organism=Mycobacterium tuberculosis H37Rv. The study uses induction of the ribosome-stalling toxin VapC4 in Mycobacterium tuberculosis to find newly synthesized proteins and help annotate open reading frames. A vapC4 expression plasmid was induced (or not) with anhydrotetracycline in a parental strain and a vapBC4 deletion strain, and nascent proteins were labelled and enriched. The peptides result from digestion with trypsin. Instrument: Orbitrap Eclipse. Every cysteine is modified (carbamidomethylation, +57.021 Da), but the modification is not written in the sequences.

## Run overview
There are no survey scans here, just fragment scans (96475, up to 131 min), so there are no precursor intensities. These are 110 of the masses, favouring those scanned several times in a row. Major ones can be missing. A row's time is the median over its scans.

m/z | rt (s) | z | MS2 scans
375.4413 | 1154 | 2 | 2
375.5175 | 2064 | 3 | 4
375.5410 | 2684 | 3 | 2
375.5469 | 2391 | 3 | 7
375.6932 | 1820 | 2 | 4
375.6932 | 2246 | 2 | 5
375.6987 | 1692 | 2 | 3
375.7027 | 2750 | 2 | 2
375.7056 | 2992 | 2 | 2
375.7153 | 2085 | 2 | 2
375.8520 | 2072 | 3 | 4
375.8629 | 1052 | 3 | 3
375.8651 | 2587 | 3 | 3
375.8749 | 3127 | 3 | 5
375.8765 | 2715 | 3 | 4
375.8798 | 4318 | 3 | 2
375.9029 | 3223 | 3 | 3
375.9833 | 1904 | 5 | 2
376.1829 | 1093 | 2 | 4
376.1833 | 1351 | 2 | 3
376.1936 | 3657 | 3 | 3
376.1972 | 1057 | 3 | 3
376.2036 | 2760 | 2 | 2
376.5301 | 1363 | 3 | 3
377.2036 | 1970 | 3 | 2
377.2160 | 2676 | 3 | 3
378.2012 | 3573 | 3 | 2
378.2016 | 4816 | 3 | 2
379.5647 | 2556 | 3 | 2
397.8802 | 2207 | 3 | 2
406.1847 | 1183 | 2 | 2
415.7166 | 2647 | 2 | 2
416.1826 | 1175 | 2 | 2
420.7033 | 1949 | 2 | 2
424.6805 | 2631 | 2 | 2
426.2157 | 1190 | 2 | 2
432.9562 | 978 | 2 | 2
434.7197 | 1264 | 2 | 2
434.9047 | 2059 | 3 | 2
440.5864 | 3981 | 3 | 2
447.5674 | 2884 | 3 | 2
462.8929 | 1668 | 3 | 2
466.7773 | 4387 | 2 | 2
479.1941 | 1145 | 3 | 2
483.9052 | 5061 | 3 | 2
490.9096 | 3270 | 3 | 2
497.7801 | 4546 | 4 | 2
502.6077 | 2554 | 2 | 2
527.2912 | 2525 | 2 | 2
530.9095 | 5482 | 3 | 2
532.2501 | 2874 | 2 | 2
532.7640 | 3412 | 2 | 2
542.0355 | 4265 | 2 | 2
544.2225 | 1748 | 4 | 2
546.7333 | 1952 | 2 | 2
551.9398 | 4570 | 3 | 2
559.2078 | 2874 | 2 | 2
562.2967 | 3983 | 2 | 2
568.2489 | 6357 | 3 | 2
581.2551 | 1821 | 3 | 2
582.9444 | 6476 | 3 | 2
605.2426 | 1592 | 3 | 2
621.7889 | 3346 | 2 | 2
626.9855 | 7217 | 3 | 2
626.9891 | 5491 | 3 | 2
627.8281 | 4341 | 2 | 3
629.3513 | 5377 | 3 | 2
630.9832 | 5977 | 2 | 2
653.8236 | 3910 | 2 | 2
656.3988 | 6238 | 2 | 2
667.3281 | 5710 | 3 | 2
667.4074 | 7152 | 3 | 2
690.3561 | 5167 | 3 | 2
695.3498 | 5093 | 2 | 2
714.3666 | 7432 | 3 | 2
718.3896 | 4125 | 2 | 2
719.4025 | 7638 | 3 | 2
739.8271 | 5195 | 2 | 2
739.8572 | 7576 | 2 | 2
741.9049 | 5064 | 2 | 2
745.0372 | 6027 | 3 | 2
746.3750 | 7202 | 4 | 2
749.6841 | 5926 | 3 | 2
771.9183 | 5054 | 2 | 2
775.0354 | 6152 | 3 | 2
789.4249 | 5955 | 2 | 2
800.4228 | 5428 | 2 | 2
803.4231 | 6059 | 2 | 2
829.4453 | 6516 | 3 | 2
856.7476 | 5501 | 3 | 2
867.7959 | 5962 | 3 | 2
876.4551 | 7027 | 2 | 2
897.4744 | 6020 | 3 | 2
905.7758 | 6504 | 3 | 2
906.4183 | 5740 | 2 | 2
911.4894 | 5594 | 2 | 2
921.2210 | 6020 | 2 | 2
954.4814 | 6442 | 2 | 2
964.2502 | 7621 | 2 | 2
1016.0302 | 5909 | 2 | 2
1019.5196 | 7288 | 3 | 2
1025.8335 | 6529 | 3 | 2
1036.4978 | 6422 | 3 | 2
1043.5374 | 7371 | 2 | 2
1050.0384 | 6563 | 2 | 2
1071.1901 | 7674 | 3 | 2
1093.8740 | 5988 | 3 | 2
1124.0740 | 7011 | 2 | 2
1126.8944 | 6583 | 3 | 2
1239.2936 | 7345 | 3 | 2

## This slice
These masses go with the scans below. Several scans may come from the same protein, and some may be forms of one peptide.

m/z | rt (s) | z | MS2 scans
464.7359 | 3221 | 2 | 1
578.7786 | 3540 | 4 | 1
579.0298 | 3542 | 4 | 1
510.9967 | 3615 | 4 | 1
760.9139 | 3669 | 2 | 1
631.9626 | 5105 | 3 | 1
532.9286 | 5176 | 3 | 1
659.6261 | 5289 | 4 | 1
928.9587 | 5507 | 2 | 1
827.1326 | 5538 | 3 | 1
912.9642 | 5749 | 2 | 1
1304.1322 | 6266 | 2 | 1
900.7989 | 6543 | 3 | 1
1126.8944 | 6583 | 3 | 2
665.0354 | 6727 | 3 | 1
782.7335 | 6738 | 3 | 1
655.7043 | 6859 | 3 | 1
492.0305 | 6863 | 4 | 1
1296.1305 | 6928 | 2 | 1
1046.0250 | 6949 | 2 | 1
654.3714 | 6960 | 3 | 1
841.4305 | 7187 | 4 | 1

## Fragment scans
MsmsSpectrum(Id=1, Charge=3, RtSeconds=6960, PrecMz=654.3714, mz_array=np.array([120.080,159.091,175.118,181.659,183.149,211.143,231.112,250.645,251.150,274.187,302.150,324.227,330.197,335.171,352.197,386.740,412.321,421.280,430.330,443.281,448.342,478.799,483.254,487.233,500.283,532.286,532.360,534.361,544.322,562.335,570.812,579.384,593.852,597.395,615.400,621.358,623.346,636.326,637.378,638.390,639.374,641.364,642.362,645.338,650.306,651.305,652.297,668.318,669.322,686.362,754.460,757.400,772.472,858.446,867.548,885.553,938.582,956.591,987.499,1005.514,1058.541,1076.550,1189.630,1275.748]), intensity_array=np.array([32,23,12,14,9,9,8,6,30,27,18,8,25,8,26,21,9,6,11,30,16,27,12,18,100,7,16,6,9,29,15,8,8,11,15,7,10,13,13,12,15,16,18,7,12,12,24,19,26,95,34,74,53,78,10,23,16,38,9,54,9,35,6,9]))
Top candidate: LHTPLPLLAFTAWPEVR (98%)
Assignments: 120.080: immonium F, 159.091: immonium W, 175.118: y1, 183.149: int(PL-CO), 211.143: int(PL), 250.645: y4^2, 251.150: b2, 274.187: y2, 324.227: int(LPL), 330.197: b6^2, 335.171: y5-NH3^2, 352.197: b3, 386.740: b7^2, 421.280: int(PLPL), 443.281: b8^2, 478.799: b9^2, 483.254: y4-NH3, 500.283: y4, 534.361: int(PLPLL), 544.322: b5-H2O, 562.335: b5, 593.852: b11-H2O^2, 686.362: y5, 754.460: b7-H2O, 757.400: y6, 772.472: b7, 858.446: y7, 867.548: b8-H2O, 885.553: b8, 938.582: b9-H2O, 956.591: b9, 987.499: y8-H2O, 1005.514: y8, 1058.541: y9-H2O, 1076.550: y9, 1189.630: y10, 1275.748: b12

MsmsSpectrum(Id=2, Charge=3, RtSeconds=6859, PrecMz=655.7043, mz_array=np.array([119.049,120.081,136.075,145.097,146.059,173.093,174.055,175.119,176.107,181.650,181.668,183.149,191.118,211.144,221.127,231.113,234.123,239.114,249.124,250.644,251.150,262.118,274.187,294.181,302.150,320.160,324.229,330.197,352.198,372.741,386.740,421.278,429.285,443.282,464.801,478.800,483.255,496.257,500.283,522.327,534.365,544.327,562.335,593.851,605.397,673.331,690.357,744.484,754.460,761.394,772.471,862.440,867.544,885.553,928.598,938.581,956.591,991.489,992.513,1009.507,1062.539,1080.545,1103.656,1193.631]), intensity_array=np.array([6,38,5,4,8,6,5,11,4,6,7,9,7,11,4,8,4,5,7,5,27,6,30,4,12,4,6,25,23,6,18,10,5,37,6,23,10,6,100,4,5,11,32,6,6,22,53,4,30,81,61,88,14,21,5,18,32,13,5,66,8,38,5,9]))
Compared with scan 1, the neutral mass is about 4.00 Da heavier. Shared peaks include scan 1's b8, b8^2, b9, b9^2, y1, y2, y4 and y4^2. Moved by the same mass: that scan's y5 to 690.357, y6 to 761.394, y7 to 862.440, y8 to 1009.507, y9 to 1080.545.
Top candidate: LHTPLPLLAFTAW(kyn)PEVR (90%)
Assignments: 120.081: immonium F, 145.097: int(TA-CO), 173.093: int(TA), 175.119: y1, 183.149: int(PL-CO), 211.144: int(PL), 221.127: int(FT-CO), 231.113: int(FT-H2O), 234.123: int(AW(kyn)-CO), 239.114: int(HT), 249.124: int(FT), 250.644: y4^2, 251.150: b2, 262.118: int(AW(kyn)), 274.187: y2, 302.150: int(AFT-H2O), 320.160: int(AFT), 324.229: int(LPL), 330.197: b6^2, 352.198: b3, 386.740: b7^2, 421.278: int(PLPL), 443.282: b8^2, 478.800: b9^2, 483.255: y4-NH3, 496.257: y8-H2O^2, 500.283: y4, 534.365: int(PLPLL), 544.327: b5-H2O, 562.335: b5, 593.851: b11-H2O^2, 673.331: y5-NH3, 690.357: y5, 754.460: b7-H2O, 761.394: y6, 772.471: b7, 862.440: y7, 867.544: b8-H2O, 885.553: b8, 928.598: a9, 938.581: b9-H2O, 956.591: b9, 991.489: y8-H2O, 1009.507: y8, 1062.539: y9-H2O, 1080.545: y9, 1103.656: b10, 1193.631: y10

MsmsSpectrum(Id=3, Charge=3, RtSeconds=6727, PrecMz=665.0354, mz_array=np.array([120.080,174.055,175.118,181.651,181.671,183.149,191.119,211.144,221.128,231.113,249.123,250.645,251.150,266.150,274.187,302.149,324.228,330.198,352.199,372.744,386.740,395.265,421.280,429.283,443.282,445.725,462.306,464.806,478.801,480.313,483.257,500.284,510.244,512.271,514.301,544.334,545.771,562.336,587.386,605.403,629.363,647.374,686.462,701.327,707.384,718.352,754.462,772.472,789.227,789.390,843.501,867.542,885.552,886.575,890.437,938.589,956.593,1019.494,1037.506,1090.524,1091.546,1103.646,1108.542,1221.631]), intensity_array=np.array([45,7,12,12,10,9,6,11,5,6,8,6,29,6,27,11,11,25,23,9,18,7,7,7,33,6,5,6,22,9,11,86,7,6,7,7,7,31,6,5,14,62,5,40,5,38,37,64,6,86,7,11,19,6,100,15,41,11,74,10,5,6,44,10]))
Relative to scan 1, the neutral mass is about 31.99 Da heavier. Recurring here: that scan's b8, b8^2, b9, b9^2, y1, y2, y4 and y4^2. Shifted by that mass: that scan's y5 to 718.352, y6 to 789.390, y7 to 890.437, y8 to 1037.506, y9 to 1108.542.
Top candidate: LHTPLPLLAFTAW(diox)PEVR (90%)
Assignments: 120.080: immonium F, 175.118: y1, 183.149: int(PL-CO), 211.144: int(PL), 221.128: int(FT-CO), 231.113: int(FT-H2O), 249.123: int(FT), 250.645: y4^2, 251.150: b2, 274.187: y2, 324.228: int(LPL), 330.198: b6^2, 352.199: b3, 386.740: b7^2, 395.265: int(PLLA), 421.280: int(PLPL), 443.282: b8^2, 445.725: y7^2, 478.801: b9^2, 483.257: y4-NH3, 500.284: y4, 545.771: y9-H2O^2, 562.336: b5, 605.403: int(PLPLLA), 701.327: y5-NH3, 707.384: y12-H2O^2, 718.352: y5, 754.462: b7-H2O, 772.472: b7, 789.390: y6, 867.542: b8-H2O, 885.552: b8, 890.437: y7, 938.589: b9-H2O, 956.593: b9, 1019.494: y8-H2O, 1037.506: y8, 1090.524: y9-H2O, 1108.542: y9, 1221.631: y10

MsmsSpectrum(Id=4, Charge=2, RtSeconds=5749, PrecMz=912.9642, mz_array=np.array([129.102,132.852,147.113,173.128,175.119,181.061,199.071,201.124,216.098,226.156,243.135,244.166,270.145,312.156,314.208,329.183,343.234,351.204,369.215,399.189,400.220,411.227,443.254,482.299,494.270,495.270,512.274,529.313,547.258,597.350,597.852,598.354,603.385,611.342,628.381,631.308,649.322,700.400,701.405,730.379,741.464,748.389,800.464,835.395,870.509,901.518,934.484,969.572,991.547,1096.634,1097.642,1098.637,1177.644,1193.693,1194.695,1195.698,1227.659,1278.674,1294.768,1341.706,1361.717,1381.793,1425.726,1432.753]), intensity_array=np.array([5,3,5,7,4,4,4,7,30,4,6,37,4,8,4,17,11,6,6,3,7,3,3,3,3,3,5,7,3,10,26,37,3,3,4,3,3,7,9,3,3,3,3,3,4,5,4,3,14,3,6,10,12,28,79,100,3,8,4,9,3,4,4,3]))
Top candidate: SQLAM(ox)TWGTETFIVPK (99%)
Assignments: 129.102: y1-H2O, 147.113: y1, 199.071: b2-NH3, 216.098: b2, 226.156: y2-H2O, 244.166: y2, 312.156: b3-NH3, 329.183: b3, 343.234: y3, 400.220: b4, 547.258: b5, 603.385: y5, 991.547: y9, 1278.674: y11, 1361.717: y12-CH4SO, 1432.753: y13-CH4SO
Probable second peptide in the scan: TVLESVPPVTVPSEIVR (2+), giving 175.119: y1, 201.124: b2, 314.208: b3, 443.254: b4, 700.400: y6, 1096.634: y10, 1193.693: y11

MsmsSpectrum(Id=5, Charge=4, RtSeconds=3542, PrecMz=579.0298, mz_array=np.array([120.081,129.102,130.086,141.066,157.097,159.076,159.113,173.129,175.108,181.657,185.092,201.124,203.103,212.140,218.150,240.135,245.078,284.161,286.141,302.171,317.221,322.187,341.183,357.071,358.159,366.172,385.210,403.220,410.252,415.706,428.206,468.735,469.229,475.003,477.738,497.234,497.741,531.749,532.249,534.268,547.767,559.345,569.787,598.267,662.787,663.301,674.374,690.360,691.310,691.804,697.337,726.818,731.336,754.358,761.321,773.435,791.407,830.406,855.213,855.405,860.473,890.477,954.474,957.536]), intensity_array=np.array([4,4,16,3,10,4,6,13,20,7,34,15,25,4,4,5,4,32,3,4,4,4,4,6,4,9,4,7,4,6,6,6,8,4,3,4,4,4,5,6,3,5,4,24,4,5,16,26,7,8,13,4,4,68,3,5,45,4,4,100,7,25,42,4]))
Top candidate: DRHGHQVYSEDGASVDELVAK selected as M+1 (99%)
Assignments: 129.102: y1-H2O, 130.086: y1-NH3, 159.113: y3^2, 201.124: y2-NH3, 218.150: y2, 317.221: y3, 358.159: int(DEL), 366.172: b6^2, 415.706: b7^2, 497.234: b8^2, 497.741: b8^2 M+1, 531.749: b9-H2O^2, 532.249: b9-H2O^2 M+1, 559.345: y5, 662.787: b11^2, 674.374: y6, 691.310: b12^2, 726.818: b13^2, 731.336: b6, 761.321: b14-H2O^2, 773.435: y7, 830.406: b7, 855.405: y16^2, 860.473: y8

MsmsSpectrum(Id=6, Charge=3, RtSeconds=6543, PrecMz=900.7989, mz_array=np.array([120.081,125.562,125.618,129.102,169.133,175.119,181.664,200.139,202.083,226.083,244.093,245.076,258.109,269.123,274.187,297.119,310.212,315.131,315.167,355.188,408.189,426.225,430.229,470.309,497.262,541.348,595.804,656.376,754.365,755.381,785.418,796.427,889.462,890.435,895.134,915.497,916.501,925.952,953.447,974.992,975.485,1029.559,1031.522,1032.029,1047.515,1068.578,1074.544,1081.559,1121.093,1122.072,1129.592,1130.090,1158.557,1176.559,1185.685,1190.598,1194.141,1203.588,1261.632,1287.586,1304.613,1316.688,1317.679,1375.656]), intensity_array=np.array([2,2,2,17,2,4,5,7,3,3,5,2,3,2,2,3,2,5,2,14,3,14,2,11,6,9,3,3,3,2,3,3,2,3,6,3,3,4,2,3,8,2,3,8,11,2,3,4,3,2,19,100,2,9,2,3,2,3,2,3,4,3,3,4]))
Top candidate: ENAKPVIVATQMLDSMIENSRPTR (90%)
Assignments: 175.119: y1, 226.083: b2-H2O, 244.093: b2, 297.119: b3-H2O, 315.131: b3, 430.229: y7^2, 595.804: y10^2, 895.134: parent-NH3^3, 974.992: y17^2, 1031.522: y18^2, 1121.093: y20-NH3^2, 1129.592: y20^2, 1190.598: y10

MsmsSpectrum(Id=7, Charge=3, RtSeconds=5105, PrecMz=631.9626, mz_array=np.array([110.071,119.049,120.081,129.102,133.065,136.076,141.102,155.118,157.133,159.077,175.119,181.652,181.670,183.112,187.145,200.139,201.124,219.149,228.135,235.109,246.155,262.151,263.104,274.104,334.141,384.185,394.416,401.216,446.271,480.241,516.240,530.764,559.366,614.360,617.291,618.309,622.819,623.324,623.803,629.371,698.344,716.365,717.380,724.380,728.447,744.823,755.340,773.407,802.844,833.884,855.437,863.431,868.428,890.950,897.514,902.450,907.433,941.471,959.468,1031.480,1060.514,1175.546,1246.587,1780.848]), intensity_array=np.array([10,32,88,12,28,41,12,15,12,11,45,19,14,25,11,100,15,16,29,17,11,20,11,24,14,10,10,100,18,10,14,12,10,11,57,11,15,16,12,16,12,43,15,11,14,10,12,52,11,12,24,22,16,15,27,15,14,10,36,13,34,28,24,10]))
Top candidate: NLSADFADTGEGGFHLSR (99%)
Assignments: 110.071: immonium H, 120.081: immonium F, 175.119: y1, 200.139: a2, 228.135: b2, 262.151: y2, 274.104: int(SAD), 334.141: int(ADF), 480.241: y9^2, 530.764: y10^2, 623.803: y12^2, 773.407: y7, 833.884: y16^2, 902.450: y8, 941.471: y9-H2O, 959.468: y9, 1060.514: y10, 1175.546: y11, 1246.587: y12
Probable second peptide in the scan: FDKGYISGYFVTDPER (3+), giving 263.104: b2, 401.216: y3, 516.240: y4, 617.291: y5, 863.431: y7, 1031.480: b9

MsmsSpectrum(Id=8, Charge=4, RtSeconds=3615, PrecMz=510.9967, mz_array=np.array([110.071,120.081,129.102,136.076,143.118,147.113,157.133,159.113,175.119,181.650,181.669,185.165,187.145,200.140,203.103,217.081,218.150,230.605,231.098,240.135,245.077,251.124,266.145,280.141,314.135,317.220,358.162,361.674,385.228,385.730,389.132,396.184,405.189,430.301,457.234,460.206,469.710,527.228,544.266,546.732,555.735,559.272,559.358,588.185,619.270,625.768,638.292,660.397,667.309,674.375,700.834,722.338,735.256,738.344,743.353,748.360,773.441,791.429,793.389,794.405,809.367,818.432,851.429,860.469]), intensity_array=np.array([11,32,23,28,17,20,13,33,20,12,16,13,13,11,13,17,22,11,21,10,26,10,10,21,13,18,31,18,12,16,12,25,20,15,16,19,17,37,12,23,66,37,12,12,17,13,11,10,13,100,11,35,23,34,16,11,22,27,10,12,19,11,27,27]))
Top candidate: HGHQVYSEDGASVDELVAK (99%)
Assignments: 110.071: immonium H, 129.102: y1-H2O, 136.076: immonium Y, 147.113: y1, 159.113: y3^2, 200.140: y2-H2O, 217.081: int(SE), 218.150: y2, 230.605: b4^2, 245.077: int(ED), 280.141: b5^2, 314.135: b3-H2O, 317.220: y3, 358.162: int(DEL), 361.674: b6^2, 389.132: int(SEDG), 396.184: b7-H2O^2, 405.189: b7^2, 430.301: y4, 460.206: b4, 469.710: b8^2, 527.228: b9^2, 546.732: b10-H2O^2, 555.735: b10^2, 559.272: b5, 625.768: b12-H2O^2, 674.375: y6, 722.338: b6, 773.441: y7, 809.367: b7, 860.469: y8

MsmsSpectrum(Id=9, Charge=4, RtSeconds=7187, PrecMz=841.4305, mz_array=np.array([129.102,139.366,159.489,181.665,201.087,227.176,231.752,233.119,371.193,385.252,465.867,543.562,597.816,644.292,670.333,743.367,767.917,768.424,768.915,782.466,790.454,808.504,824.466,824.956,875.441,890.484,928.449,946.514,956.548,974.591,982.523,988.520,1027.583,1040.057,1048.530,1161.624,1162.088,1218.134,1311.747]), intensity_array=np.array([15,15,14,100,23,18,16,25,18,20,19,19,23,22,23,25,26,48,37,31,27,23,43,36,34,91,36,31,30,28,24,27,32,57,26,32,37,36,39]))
Top candidate: AEASDVANAVLDGADALMLSGETSVGKYPLAAVR selected as M+1 (60%)
Assignments: 201.087: b2, 644.292: b7, 767.917: y15^2, 768.424: y15^2 M+1, 824.466: y16^2, 928.449: b10, 946.514: y18^2, 974.591: y9

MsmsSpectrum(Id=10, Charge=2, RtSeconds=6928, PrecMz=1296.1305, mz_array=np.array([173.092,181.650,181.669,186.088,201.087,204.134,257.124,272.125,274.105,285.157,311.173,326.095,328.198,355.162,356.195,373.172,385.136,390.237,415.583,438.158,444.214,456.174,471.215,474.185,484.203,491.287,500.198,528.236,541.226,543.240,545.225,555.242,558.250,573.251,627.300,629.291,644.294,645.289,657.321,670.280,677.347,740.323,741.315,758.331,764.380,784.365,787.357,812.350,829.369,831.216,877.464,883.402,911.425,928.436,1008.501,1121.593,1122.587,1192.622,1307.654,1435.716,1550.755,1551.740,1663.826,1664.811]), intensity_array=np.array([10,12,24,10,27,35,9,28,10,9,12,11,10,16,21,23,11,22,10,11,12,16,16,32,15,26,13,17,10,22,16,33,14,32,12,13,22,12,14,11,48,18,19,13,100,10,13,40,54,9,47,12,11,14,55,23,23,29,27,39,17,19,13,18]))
Top candidate: AEASDVANAVLDGADALMLSGETSVGK (99%)
Assignments: 173.092: a2, 186.088: int(AN), 201.087: b2, 204.134: y2, 257.124: int(ANA), 272.125: b3, 274.105: int(ASD), 285.157: int(VAN), 356.195: int(VANA), 373.172: int(ASDV), 390.237: y4, 456.174: b5-H2O, 474.185: b5, 491.287: y5, 555.242: b6-H2O, 573.251: b6, 644.294: b7, 677.347: y7, 740.323: b8-H2O, 741.315: b8-NH3, 758.331: b8, 764.380: y8, 812.350: b9-NH3, 829.369: b9, 877.464: y9, 911.425: b10-NH3, 928.436: b10, 1008.501: y10, 1121.593: y11, 1122.587: y11 M+1, 1192.622: y12, 1307.654: y13, 1435.716: y15, 1550.755: y16, 1663.826: y17

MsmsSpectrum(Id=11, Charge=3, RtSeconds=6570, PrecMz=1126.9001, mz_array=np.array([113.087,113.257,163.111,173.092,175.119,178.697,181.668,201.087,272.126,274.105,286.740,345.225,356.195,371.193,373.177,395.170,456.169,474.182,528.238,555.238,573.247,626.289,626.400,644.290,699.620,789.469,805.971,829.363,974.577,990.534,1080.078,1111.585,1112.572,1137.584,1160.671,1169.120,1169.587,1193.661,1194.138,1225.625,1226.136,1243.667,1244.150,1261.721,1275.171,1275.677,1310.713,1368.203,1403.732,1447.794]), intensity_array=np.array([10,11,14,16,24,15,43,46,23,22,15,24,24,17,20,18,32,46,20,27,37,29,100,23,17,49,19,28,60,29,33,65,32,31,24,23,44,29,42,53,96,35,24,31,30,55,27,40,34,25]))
Top candidate: AEASDVANAVLDGADALM(ox)LSGETSVGKYPLAAVR selected as M+1 (70%); else AEASDVAN(deam)AVLDGADALM(ox)LSGETSVGKYPLAAVR (20%)
Assignments for the first candidate: 173.092: a2, 175.119: y1, 201.087: b2, 272.126: b3, 274.105: int(ASD), 345.225: y3, 356.195: int(VANA), 371.193: int(ADAL), 456.169: b5-H2O, 474.182: b5, 555.238: b6-H2O, 573.247: b6, 626.289: b7-H2O, 626.400: y6, 644.290: b7, 789.469: y7, 829.363: b9, 974.577: y9, 1111.585: y22^2, 1160.671: y11, 1225.625: y24^2, 1226.136: y24^2 M+1, 1261.721: y12, 1275.171: y25^2, 1275.677: y25^2 M+1, 1447.794: y14

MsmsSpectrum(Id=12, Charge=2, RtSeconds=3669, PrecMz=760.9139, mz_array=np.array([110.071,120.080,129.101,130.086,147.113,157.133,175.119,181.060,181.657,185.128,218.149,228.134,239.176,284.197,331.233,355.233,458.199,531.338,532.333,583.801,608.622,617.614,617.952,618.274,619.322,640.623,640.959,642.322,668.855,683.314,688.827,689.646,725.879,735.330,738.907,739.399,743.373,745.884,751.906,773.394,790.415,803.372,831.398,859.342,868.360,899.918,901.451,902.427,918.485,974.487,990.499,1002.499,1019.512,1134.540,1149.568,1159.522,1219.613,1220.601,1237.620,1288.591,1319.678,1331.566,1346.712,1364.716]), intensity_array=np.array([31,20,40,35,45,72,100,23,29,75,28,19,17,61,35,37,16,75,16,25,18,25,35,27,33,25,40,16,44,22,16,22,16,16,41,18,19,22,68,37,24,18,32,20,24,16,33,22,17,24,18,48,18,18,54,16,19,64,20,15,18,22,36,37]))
Top candidate: ALVAFTQSGDTVRR (99%)
Assignments: 120.080: immonium F, 157.133: a2, 175.119: y1, 185.128: b2, 284.197: b3, 355.233: b4, 531.338: y4, 583.801: y10^2, 619.322: y11^2, 668.855: y12^2, 751.906: parent-H2O^2, 773.394: y7-NH3, 790.415: y7, 901.451: y8-NH3, 918.485: y8, 990.499: b10, 1002.499: y9-NH3, 1019.512: y9, 1149.568: y10-NH3, 1219.613: y11-H2O, 1220.601: y11-NH3, 1237.620: y11, 1319.678: y12-NH3, 1346.712: b13

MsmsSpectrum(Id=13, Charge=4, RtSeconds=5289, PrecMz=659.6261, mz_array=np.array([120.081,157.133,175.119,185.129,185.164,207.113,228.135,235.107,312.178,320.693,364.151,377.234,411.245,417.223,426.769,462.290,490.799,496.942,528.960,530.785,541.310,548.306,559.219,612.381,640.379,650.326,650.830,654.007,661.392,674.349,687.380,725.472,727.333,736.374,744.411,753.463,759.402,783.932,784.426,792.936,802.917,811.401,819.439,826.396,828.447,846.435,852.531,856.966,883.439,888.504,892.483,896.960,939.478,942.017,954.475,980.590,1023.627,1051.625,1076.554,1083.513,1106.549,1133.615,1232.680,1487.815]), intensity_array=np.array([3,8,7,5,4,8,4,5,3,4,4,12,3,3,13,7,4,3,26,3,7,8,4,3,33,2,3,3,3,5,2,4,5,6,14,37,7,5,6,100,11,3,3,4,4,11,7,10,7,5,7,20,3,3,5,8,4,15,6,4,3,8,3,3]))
Top candidate: RGDLVVIVAGAPPGTVGSTNLIHVHR (99%)
Assignments: 175.119: y1, 228.135: int(NL), 312.178: y2, 320.693: b6^2, 377.234: b7^2, 411.245: y3, 426.769: b8^2, 462.290: b9^2, 490.799: b10^2, 528.960: y15^3, 541.310: b5, 548.306: y4, 612.381: a6, 640.379: b6, 661.392: y5, 725.472: a7, 744.411: y14^2, 753.463: b7, 783.932: y15-H2O^2, 784.426: y15-NH3^2, 792.936: y15^2, 828.447: y16^2, 852.531: b8, 856.966: y17^2, 892.483: y18^2, 942.017: y19^2, 980.590: b10, 1023.627: a11, 1051.625: b11, 1133.615: y10, 1232.680: y11, 1487.815: y14

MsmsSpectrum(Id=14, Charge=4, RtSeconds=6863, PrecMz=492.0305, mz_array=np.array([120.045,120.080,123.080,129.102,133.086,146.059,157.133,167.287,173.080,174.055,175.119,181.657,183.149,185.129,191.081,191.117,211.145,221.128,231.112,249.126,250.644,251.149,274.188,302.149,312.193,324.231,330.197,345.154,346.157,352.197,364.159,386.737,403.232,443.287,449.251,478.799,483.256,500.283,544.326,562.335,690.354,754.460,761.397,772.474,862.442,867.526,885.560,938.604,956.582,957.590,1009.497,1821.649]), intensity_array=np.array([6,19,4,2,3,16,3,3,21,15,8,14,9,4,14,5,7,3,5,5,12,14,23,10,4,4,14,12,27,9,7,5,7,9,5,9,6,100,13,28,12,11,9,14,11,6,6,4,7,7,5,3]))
Same neutral mass as scan 2, at another charge and at about the same time. The peaks in common include scan 2's y1, y2, y4, y4^2, y5, y6, y7 and y8.
Top candidate: LHTPLPLLAFTAW(kyn)PEVR (90%)
Assignments: 120.080: immonium F, 157.133: int(LA-CO), 175.119: y1, 183.149: int(PL-CO), 185.129: int(LA), 211.145: int(PL), 250.644: y4^2, 251.149: b2, 274.188: y2, 312.193: int(TPL), 324.231: int(LPL), 330.197: b6^2, 352.197: b3, 386.737: b7^2, 403.232: y3, 443.287: b8^2, 449.251: b4, 478.799: b9^2, 483.256: y4-NH3, 500.283: y4, 544.326: b5-H2O, 562.335: b5, 690.354: y5, 754.460: b7-H2O, 761.397: y6, 772.474: b7, 862.442: y7, 885.560: b8, 956.582: b9, 957.590: b9 M+1, 1009.497: y8

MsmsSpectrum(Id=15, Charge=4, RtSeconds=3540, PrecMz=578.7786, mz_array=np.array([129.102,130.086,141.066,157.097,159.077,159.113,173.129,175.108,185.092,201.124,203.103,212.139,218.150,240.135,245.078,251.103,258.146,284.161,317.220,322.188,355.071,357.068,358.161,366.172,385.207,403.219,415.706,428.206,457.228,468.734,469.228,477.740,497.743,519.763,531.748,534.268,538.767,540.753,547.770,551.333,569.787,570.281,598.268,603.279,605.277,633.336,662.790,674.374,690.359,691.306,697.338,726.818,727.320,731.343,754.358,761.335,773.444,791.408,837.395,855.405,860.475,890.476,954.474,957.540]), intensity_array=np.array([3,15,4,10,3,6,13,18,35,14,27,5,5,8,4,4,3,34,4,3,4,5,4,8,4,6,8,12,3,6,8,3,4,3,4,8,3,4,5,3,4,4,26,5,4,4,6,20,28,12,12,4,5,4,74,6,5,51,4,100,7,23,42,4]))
Relative to scan 8, the neutral mass is about 271.13 Da heavier. Recurring here: scan 8's y2, y3, y3^2, y6, y7 and y8. Shifted by that mass, divided by the ion's charge: that scan's b4 to 731.343 (b6 here), b4^2 to 366.172 (b6^2 here), b5^2 to 415.706 (b7^2 here), b7^2 to 540.753 (b9^2 here), b8^2 to 605.277 (b10^2 here).
Top candidate: DRHGHQVYSEDGASVDELVAK (99%)
Assignments: 129.102: y1-H2O, 130.086: y1-NH3, 159.113: y3^2, 201.124: y2-NH3, 218.150: y2, 240.135: int(ASV-H2O), 258.146: int(ASV), 317.220: y3, 358.161: int(DEL), 366.172: b6^2, 415.706: b7^2, 457.228: int(VDEL), 531.748: b9-H2O^2, 540.753: b9^2, 603.279: b5, 605.277: b10^2, 662.790: b11^2, 674.374: y6, 691.306: b12^2, 726.818: b13^2, 727.320: b13^2 M+1, 731.343: b6, 761.335: b14-H2O^2, 773.444: y7, 860.475: y8

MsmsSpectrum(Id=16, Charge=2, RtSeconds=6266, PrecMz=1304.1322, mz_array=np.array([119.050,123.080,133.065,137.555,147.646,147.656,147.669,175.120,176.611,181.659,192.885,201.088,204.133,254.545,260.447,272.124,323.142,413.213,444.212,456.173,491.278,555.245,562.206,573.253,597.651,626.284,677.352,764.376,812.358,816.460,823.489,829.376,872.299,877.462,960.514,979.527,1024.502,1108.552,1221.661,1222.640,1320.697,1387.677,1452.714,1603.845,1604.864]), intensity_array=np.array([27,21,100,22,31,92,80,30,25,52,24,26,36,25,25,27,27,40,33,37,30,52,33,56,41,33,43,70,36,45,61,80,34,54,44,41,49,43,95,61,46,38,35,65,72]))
Against scan 10, this peptide measures about 16.00 Da heavier. The peaks in common include that scan's b3, b6, b9, y2, y5, y7, y8 and y9. Moved by the same mass: that scan's y10 to 1024.502.
Top candidate: AEASDVANAVLDGADALM(ox)LSGETSVGK (90%)
Assignments: 201.088: b2, 204.133: y2, 272.124: b3, 456.173: b5-H2O, 491.278: y5, 555.245: b6-H2O, 573.253: b6, 626.284: b7-H2O, 677.352: y7, 764.376: y8, 812.358: b9-NH3, 829.376: b9, 877.462: y9, 1024.502: y10

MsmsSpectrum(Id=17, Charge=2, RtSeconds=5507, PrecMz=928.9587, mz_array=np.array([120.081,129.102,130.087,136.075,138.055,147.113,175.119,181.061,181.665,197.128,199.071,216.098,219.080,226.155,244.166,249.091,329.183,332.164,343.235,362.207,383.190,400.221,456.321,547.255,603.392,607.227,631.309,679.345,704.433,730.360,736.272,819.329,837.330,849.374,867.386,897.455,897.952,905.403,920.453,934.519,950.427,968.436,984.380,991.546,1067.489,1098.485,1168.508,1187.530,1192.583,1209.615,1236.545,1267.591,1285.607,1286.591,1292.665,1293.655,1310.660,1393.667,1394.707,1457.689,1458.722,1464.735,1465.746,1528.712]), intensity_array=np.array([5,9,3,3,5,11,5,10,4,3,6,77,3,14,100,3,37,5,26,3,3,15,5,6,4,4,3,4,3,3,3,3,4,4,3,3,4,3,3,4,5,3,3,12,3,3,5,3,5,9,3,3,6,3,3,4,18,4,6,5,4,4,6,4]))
Compared with scan 4, the neutral mass is about 31.99 Da heavier. The peaks in common include scan 4's b3, b4, b5, y1, y2, y3, y5 and y9. Shifted by that mass: that scan's y11 to 1310.660.
Top candidate: SQLAM(ox)TW(diox)GTETFIVPK (90%)
Assignments: 120.081: immonium F, 129.102: y1-H2O, 130.087: y1-NH3, 147.113: y1, 197.128: int(VP), 199.071: b2-NH3, 216.098: b2, 219.080: int(AM(ox)), 226.155: y2-H2O, 244.166: y2, 249.091: int(M(ox)T), 329.183: b3, 332.164: int(LAM(ox)), 343.235: y3, 362.207: int(TFI), 383.190: b4-NH3, 400.221: b4, 456.321: y4, 547.255: b5, 603.392: y5, 704.433: y6, 920.453: parent-NH3^2, 934.519: y8, 991.546: y9, 1192.583: y10-NH3, 1209.615: y10, 1292.665: y11-H2O, 1293.655: y11-NH3, 1310.660: y11, 1457.689: y12, 1464.735: y13-CH4SO, 1465.746: y13-CH4SO M+1, 1528.712: y13

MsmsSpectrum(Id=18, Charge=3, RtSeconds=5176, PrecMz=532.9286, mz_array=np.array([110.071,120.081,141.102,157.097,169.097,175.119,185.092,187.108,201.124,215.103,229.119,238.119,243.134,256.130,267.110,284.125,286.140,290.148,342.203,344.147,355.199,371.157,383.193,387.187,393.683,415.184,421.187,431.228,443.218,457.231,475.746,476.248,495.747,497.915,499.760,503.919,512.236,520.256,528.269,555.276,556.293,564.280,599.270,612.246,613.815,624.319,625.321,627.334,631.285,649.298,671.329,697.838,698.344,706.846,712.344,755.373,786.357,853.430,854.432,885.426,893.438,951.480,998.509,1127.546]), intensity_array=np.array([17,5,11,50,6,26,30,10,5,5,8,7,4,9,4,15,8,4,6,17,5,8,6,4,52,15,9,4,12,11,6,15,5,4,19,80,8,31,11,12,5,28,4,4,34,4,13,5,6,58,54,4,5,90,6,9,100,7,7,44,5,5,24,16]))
Top candidate: SPADVELVHEVMDR (99%)
Assignments: 110.071: immonium H, 141.102: int(PA-CO), 157.097: a2, 169.097: int(PA), 175.119: y1, 185.092: b2, 187.108: int(DV-CO), 201.124: int(VE-CO), 215.103: int(DV), 229.119: int(VE), 238.119: b3-H2O, 243.134: int(EL), 256.130: b3, 267.110: int(HE), 284.125: int(PAD), 286.140: int(ADV), 290.148: y2, 342.203: int(VEL), 344.147: int(DVE), 371.157: b4, 383.193: int(PADV), 393.683: y6^2, 415.184: int(ADVE), 421.187: y3, 443.218: y7^2, 457.231: int(DVEL), 499.760: y8^2, 503.919: y13^3, 512.236: int(PADVE), 520.256: y4, 555.276: y9-H2O^2, 564.280: y9^2, 599.270: b6, 613.815: y10^2, 625.321: int(PADVEL), 631.285: y5-H2O, 649.298: y5, 671.329: y11^2, 697.838: y12-H2O^2, 698.344: y12-H2O^2 M+1, 706.846: y12^2, 755.373: y13^2, 786.357: y6, 885.426: y7, 998.509: y8, 1127.546: y9

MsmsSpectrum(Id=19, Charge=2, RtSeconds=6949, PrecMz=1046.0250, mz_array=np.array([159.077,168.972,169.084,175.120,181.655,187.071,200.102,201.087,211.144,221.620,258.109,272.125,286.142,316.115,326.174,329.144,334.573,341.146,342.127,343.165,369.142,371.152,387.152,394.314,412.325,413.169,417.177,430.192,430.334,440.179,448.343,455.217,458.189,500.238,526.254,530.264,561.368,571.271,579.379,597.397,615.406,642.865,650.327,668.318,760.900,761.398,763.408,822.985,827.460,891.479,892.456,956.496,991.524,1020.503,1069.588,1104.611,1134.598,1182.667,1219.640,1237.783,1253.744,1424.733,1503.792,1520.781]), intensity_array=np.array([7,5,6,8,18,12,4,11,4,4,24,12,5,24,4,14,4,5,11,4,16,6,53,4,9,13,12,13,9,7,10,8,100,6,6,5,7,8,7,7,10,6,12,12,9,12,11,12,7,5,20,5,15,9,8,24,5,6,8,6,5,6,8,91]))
Top candidate: DAEAAIPGFDLVEITTCLR (99%)
Assignments: 159.077: a2, 175.120: y1, 187.071: b2, 201.087: int(AE), 211.144: int(IP), 272.125: int(AEA), 316.115: b3, 343.165: int(AEAA), 369.142: b4-H2O, 387.152: b4, 417.177: int(PGFD), 430.192: a5, 440.179: b5-H2O, 458.189: b5, 530.264: int(PGFDL), 571.271: b6, 650.327: y5, 668.318: b7, 760.900: y13^2, 761.398: y13^2 M+1, 763.408: y6, 892.456: y7, 991.524: y8, 1104.611: y9, 1219.640: y10, 1520.781: y13

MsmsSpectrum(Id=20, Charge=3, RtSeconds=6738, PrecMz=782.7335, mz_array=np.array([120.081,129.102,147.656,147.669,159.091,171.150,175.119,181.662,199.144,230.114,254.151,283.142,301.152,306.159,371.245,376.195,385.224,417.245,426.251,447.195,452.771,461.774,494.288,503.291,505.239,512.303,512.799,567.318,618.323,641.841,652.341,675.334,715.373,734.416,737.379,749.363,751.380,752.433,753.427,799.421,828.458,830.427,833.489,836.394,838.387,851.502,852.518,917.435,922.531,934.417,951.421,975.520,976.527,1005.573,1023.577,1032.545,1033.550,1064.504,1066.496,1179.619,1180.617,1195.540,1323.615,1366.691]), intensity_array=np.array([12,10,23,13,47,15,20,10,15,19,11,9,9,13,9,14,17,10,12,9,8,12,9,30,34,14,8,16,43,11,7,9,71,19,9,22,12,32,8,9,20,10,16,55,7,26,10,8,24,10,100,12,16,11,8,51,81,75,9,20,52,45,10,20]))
Top candidate: ENAKPVIVATQMLDSMIENSR (99%)
Assignments: 175.119: y1, 230.114: int(TQ), 301.152: y5-NH3^2, 376.195: y3, 417.245: b8-H2O^2, 426.251: b8^2, 447.195: int(MLDS), 452.771: b9-H2O^2, 461.774: b9^2, 503.291: b10-H2O^2, 505.239: y4, 512.303: b10^2, 567.318: b11-H2O^2, 618.323: y5, 641.841: b12^2, 734.416: b7-H2O, 749.363: y6, 752.433: b7, 799.421: b15^2, 833.489: b8-H2O, 836.394: y7, 851.502: b8, 922.531: b9, 951.421: y8, 1005.573: b10-H2O, 1023.577: b10, 1064.504: y9, 1195.540: y10, 1323.615: y11

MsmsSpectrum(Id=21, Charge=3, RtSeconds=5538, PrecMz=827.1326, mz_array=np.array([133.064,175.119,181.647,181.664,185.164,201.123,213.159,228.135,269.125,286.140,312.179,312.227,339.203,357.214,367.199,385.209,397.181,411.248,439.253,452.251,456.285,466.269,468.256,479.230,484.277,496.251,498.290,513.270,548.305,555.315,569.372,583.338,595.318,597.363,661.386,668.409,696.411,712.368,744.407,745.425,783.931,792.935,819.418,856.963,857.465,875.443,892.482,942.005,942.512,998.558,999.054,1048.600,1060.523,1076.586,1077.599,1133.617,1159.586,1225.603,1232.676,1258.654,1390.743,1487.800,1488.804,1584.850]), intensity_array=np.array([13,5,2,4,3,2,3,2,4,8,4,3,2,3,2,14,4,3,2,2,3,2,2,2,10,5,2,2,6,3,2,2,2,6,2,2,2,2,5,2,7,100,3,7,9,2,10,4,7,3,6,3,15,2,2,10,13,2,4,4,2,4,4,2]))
Relative to scan 13, this peptide measures about 156.10 Da lighter. The peaks in common include scan 13's y10, y11, y14, y14^2, y15^2, y17^2, y18^2 and y19^2. Shifted by that mass: scan 13's b5 to 385.209 (b4 here), b6 to 484.277 (b5 here), b7 to 597.363 (b6 here).
Top candidate: GDLVVIVAGAPPGTVGSTNLIHVHR (99%)
Assignments: 175.119: y1, 185.164: int(LV-CO), 201.123: int(TV), 213.159: int(LV), 228.135: int(NL), 286.140: b3, 312.179: y2, 312.227: int(LVV), 357.214: a4, 367.199: b4-H2O, 385.209: b4, 411.248: y3, 452.251: int(PPGTV), 456.285: a5, 466.269: b5-H2O, 484.277: b5, 548.305: y4, 597.363: b6, 661.386: y5, 744.407: y14^2, 783.931: y15-H2O^2, 792.935: y15^2, 856.963: y17^2, 857.465: y17^2 M+1, 892.482: y18^2, 942.005: y19^2, 942.512: y19^2 M+1, 998.558: y20^2, 999.054: y20^2 M+1, 1076.586: y9, 1077.599: y9 M+1, 1133.617: y10, 1232.676: y11, 1390.743: y13, 1487.800: y14, 1488.804: y14 M+1, 1584.850: y15

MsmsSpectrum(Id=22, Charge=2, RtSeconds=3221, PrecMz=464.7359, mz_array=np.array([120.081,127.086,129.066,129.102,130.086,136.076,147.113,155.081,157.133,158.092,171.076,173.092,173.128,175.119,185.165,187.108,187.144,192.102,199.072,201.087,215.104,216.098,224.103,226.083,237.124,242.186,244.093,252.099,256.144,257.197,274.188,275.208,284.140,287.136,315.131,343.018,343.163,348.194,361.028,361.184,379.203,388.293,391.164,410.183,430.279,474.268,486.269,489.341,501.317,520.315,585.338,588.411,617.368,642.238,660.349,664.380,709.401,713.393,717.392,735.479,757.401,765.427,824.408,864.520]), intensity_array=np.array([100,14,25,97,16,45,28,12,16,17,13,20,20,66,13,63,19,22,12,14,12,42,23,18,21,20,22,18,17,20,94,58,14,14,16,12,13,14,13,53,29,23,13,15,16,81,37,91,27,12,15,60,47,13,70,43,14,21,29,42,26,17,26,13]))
Top candidate: NGPWIADR (99%)
Assignments: 158.092: y1-NH3, 175.119: y1, 252.099: b3-NH3, 361.184: y3, 379.203: y6^2, 474.268: y4, 660.349: y5, 757.401: y6
Probable second peptide in the scan: TNAENEFVTIKK (3+), giving 147.113: y1, 216.098: b2, 275.208: y2, 287.136: b3, 388.293: y3, 489.341: y4, 588.411: y5, 735.479: y6, 864.520: y7

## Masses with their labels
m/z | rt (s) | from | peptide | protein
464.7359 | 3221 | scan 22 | NGPWIADR | cinA
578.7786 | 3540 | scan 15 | DRHGHQVYSEDGASVDELVAK | cinA
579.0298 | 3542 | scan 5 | DRHGHQVYSEDGASVDELVAK selected as M+1 | cinA
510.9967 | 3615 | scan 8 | HGHQVYSEDGASVDELVAK | cinA
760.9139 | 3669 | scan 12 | ALVAFTQSGDTVRR | pyk
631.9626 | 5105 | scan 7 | NLSADFADTGEGGFHLSR | mmpL7
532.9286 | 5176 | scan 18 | SPADVELVHEVMDR | pyk
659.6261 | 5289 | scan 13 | RGDLVVIVAGAPPGTVGSTNLIHVHR | pyk
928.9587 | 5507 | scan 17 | SQLAM(ox)TW(diox)GTETFIVPK | pyk
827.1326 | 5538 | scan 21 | GDLVVIVAGAPPGTVGSTNLIHVHR | pyk
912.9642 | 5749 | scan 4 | SQLAM(ox)TWGTETFIVPK | pyk
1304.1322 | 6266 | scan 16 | AEASDVANAVLDGADALM(ox)LSGETSVGK | pyk
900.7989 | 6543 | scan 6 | ENAKPVIVATQMLDSMIENSRPTR | pyk
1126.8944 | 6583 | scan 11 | AEASDVANAVLDGADALM(ox)LSGETSVGKYPLAAVR selected as M+1 (uncertain) | pyk
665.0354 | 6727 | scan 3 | LHTPLPLLAFTAW(diox)PEVR | pyk
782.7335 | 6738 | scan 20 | ENAKPVIVATQMLDSMIENSR | pyk
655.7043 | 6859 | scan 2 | LHTPLPLLAFTAW(kyn)PEVR | pyk
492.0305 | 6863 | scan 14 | LHTPLPLLAFTAW(kyn)PEVR | pyk
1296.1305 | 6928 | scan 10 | AEASDVANAVLDGADALMLSGETSVGK | pyk
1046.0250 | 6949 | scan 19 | DAEAAIPGFDLVEITTCLR | cinA
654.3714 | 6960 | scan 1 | LHTPLPLLAFTAWPEVR | pyk
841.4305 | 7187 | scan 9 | AEASDVANAVLDGADALMLSGETSVGKYPLAAVR selected as M+1 (uncertain) | pyk, if the peptide is right

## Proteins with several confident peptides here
- Scans 1, 2, 3, 4, 6, 10, 11, 12, 13, 14, 16, 17, 18, 20 and 21: 10 peptides of Pyruvate kinase (pyk, P9WKE5). These scans cover residues 195-208, 267-324, 369-382, 386-418 and 441-466 of its 472 residues. Scan 9 may belong here too.
- Scans 5, 8, 15, 19 and 22: 4 peptides of CinA-like protein (cinA, P9WPE3). These scans cover residues 25-32, 214-232 and 259-279 of its 430 residues.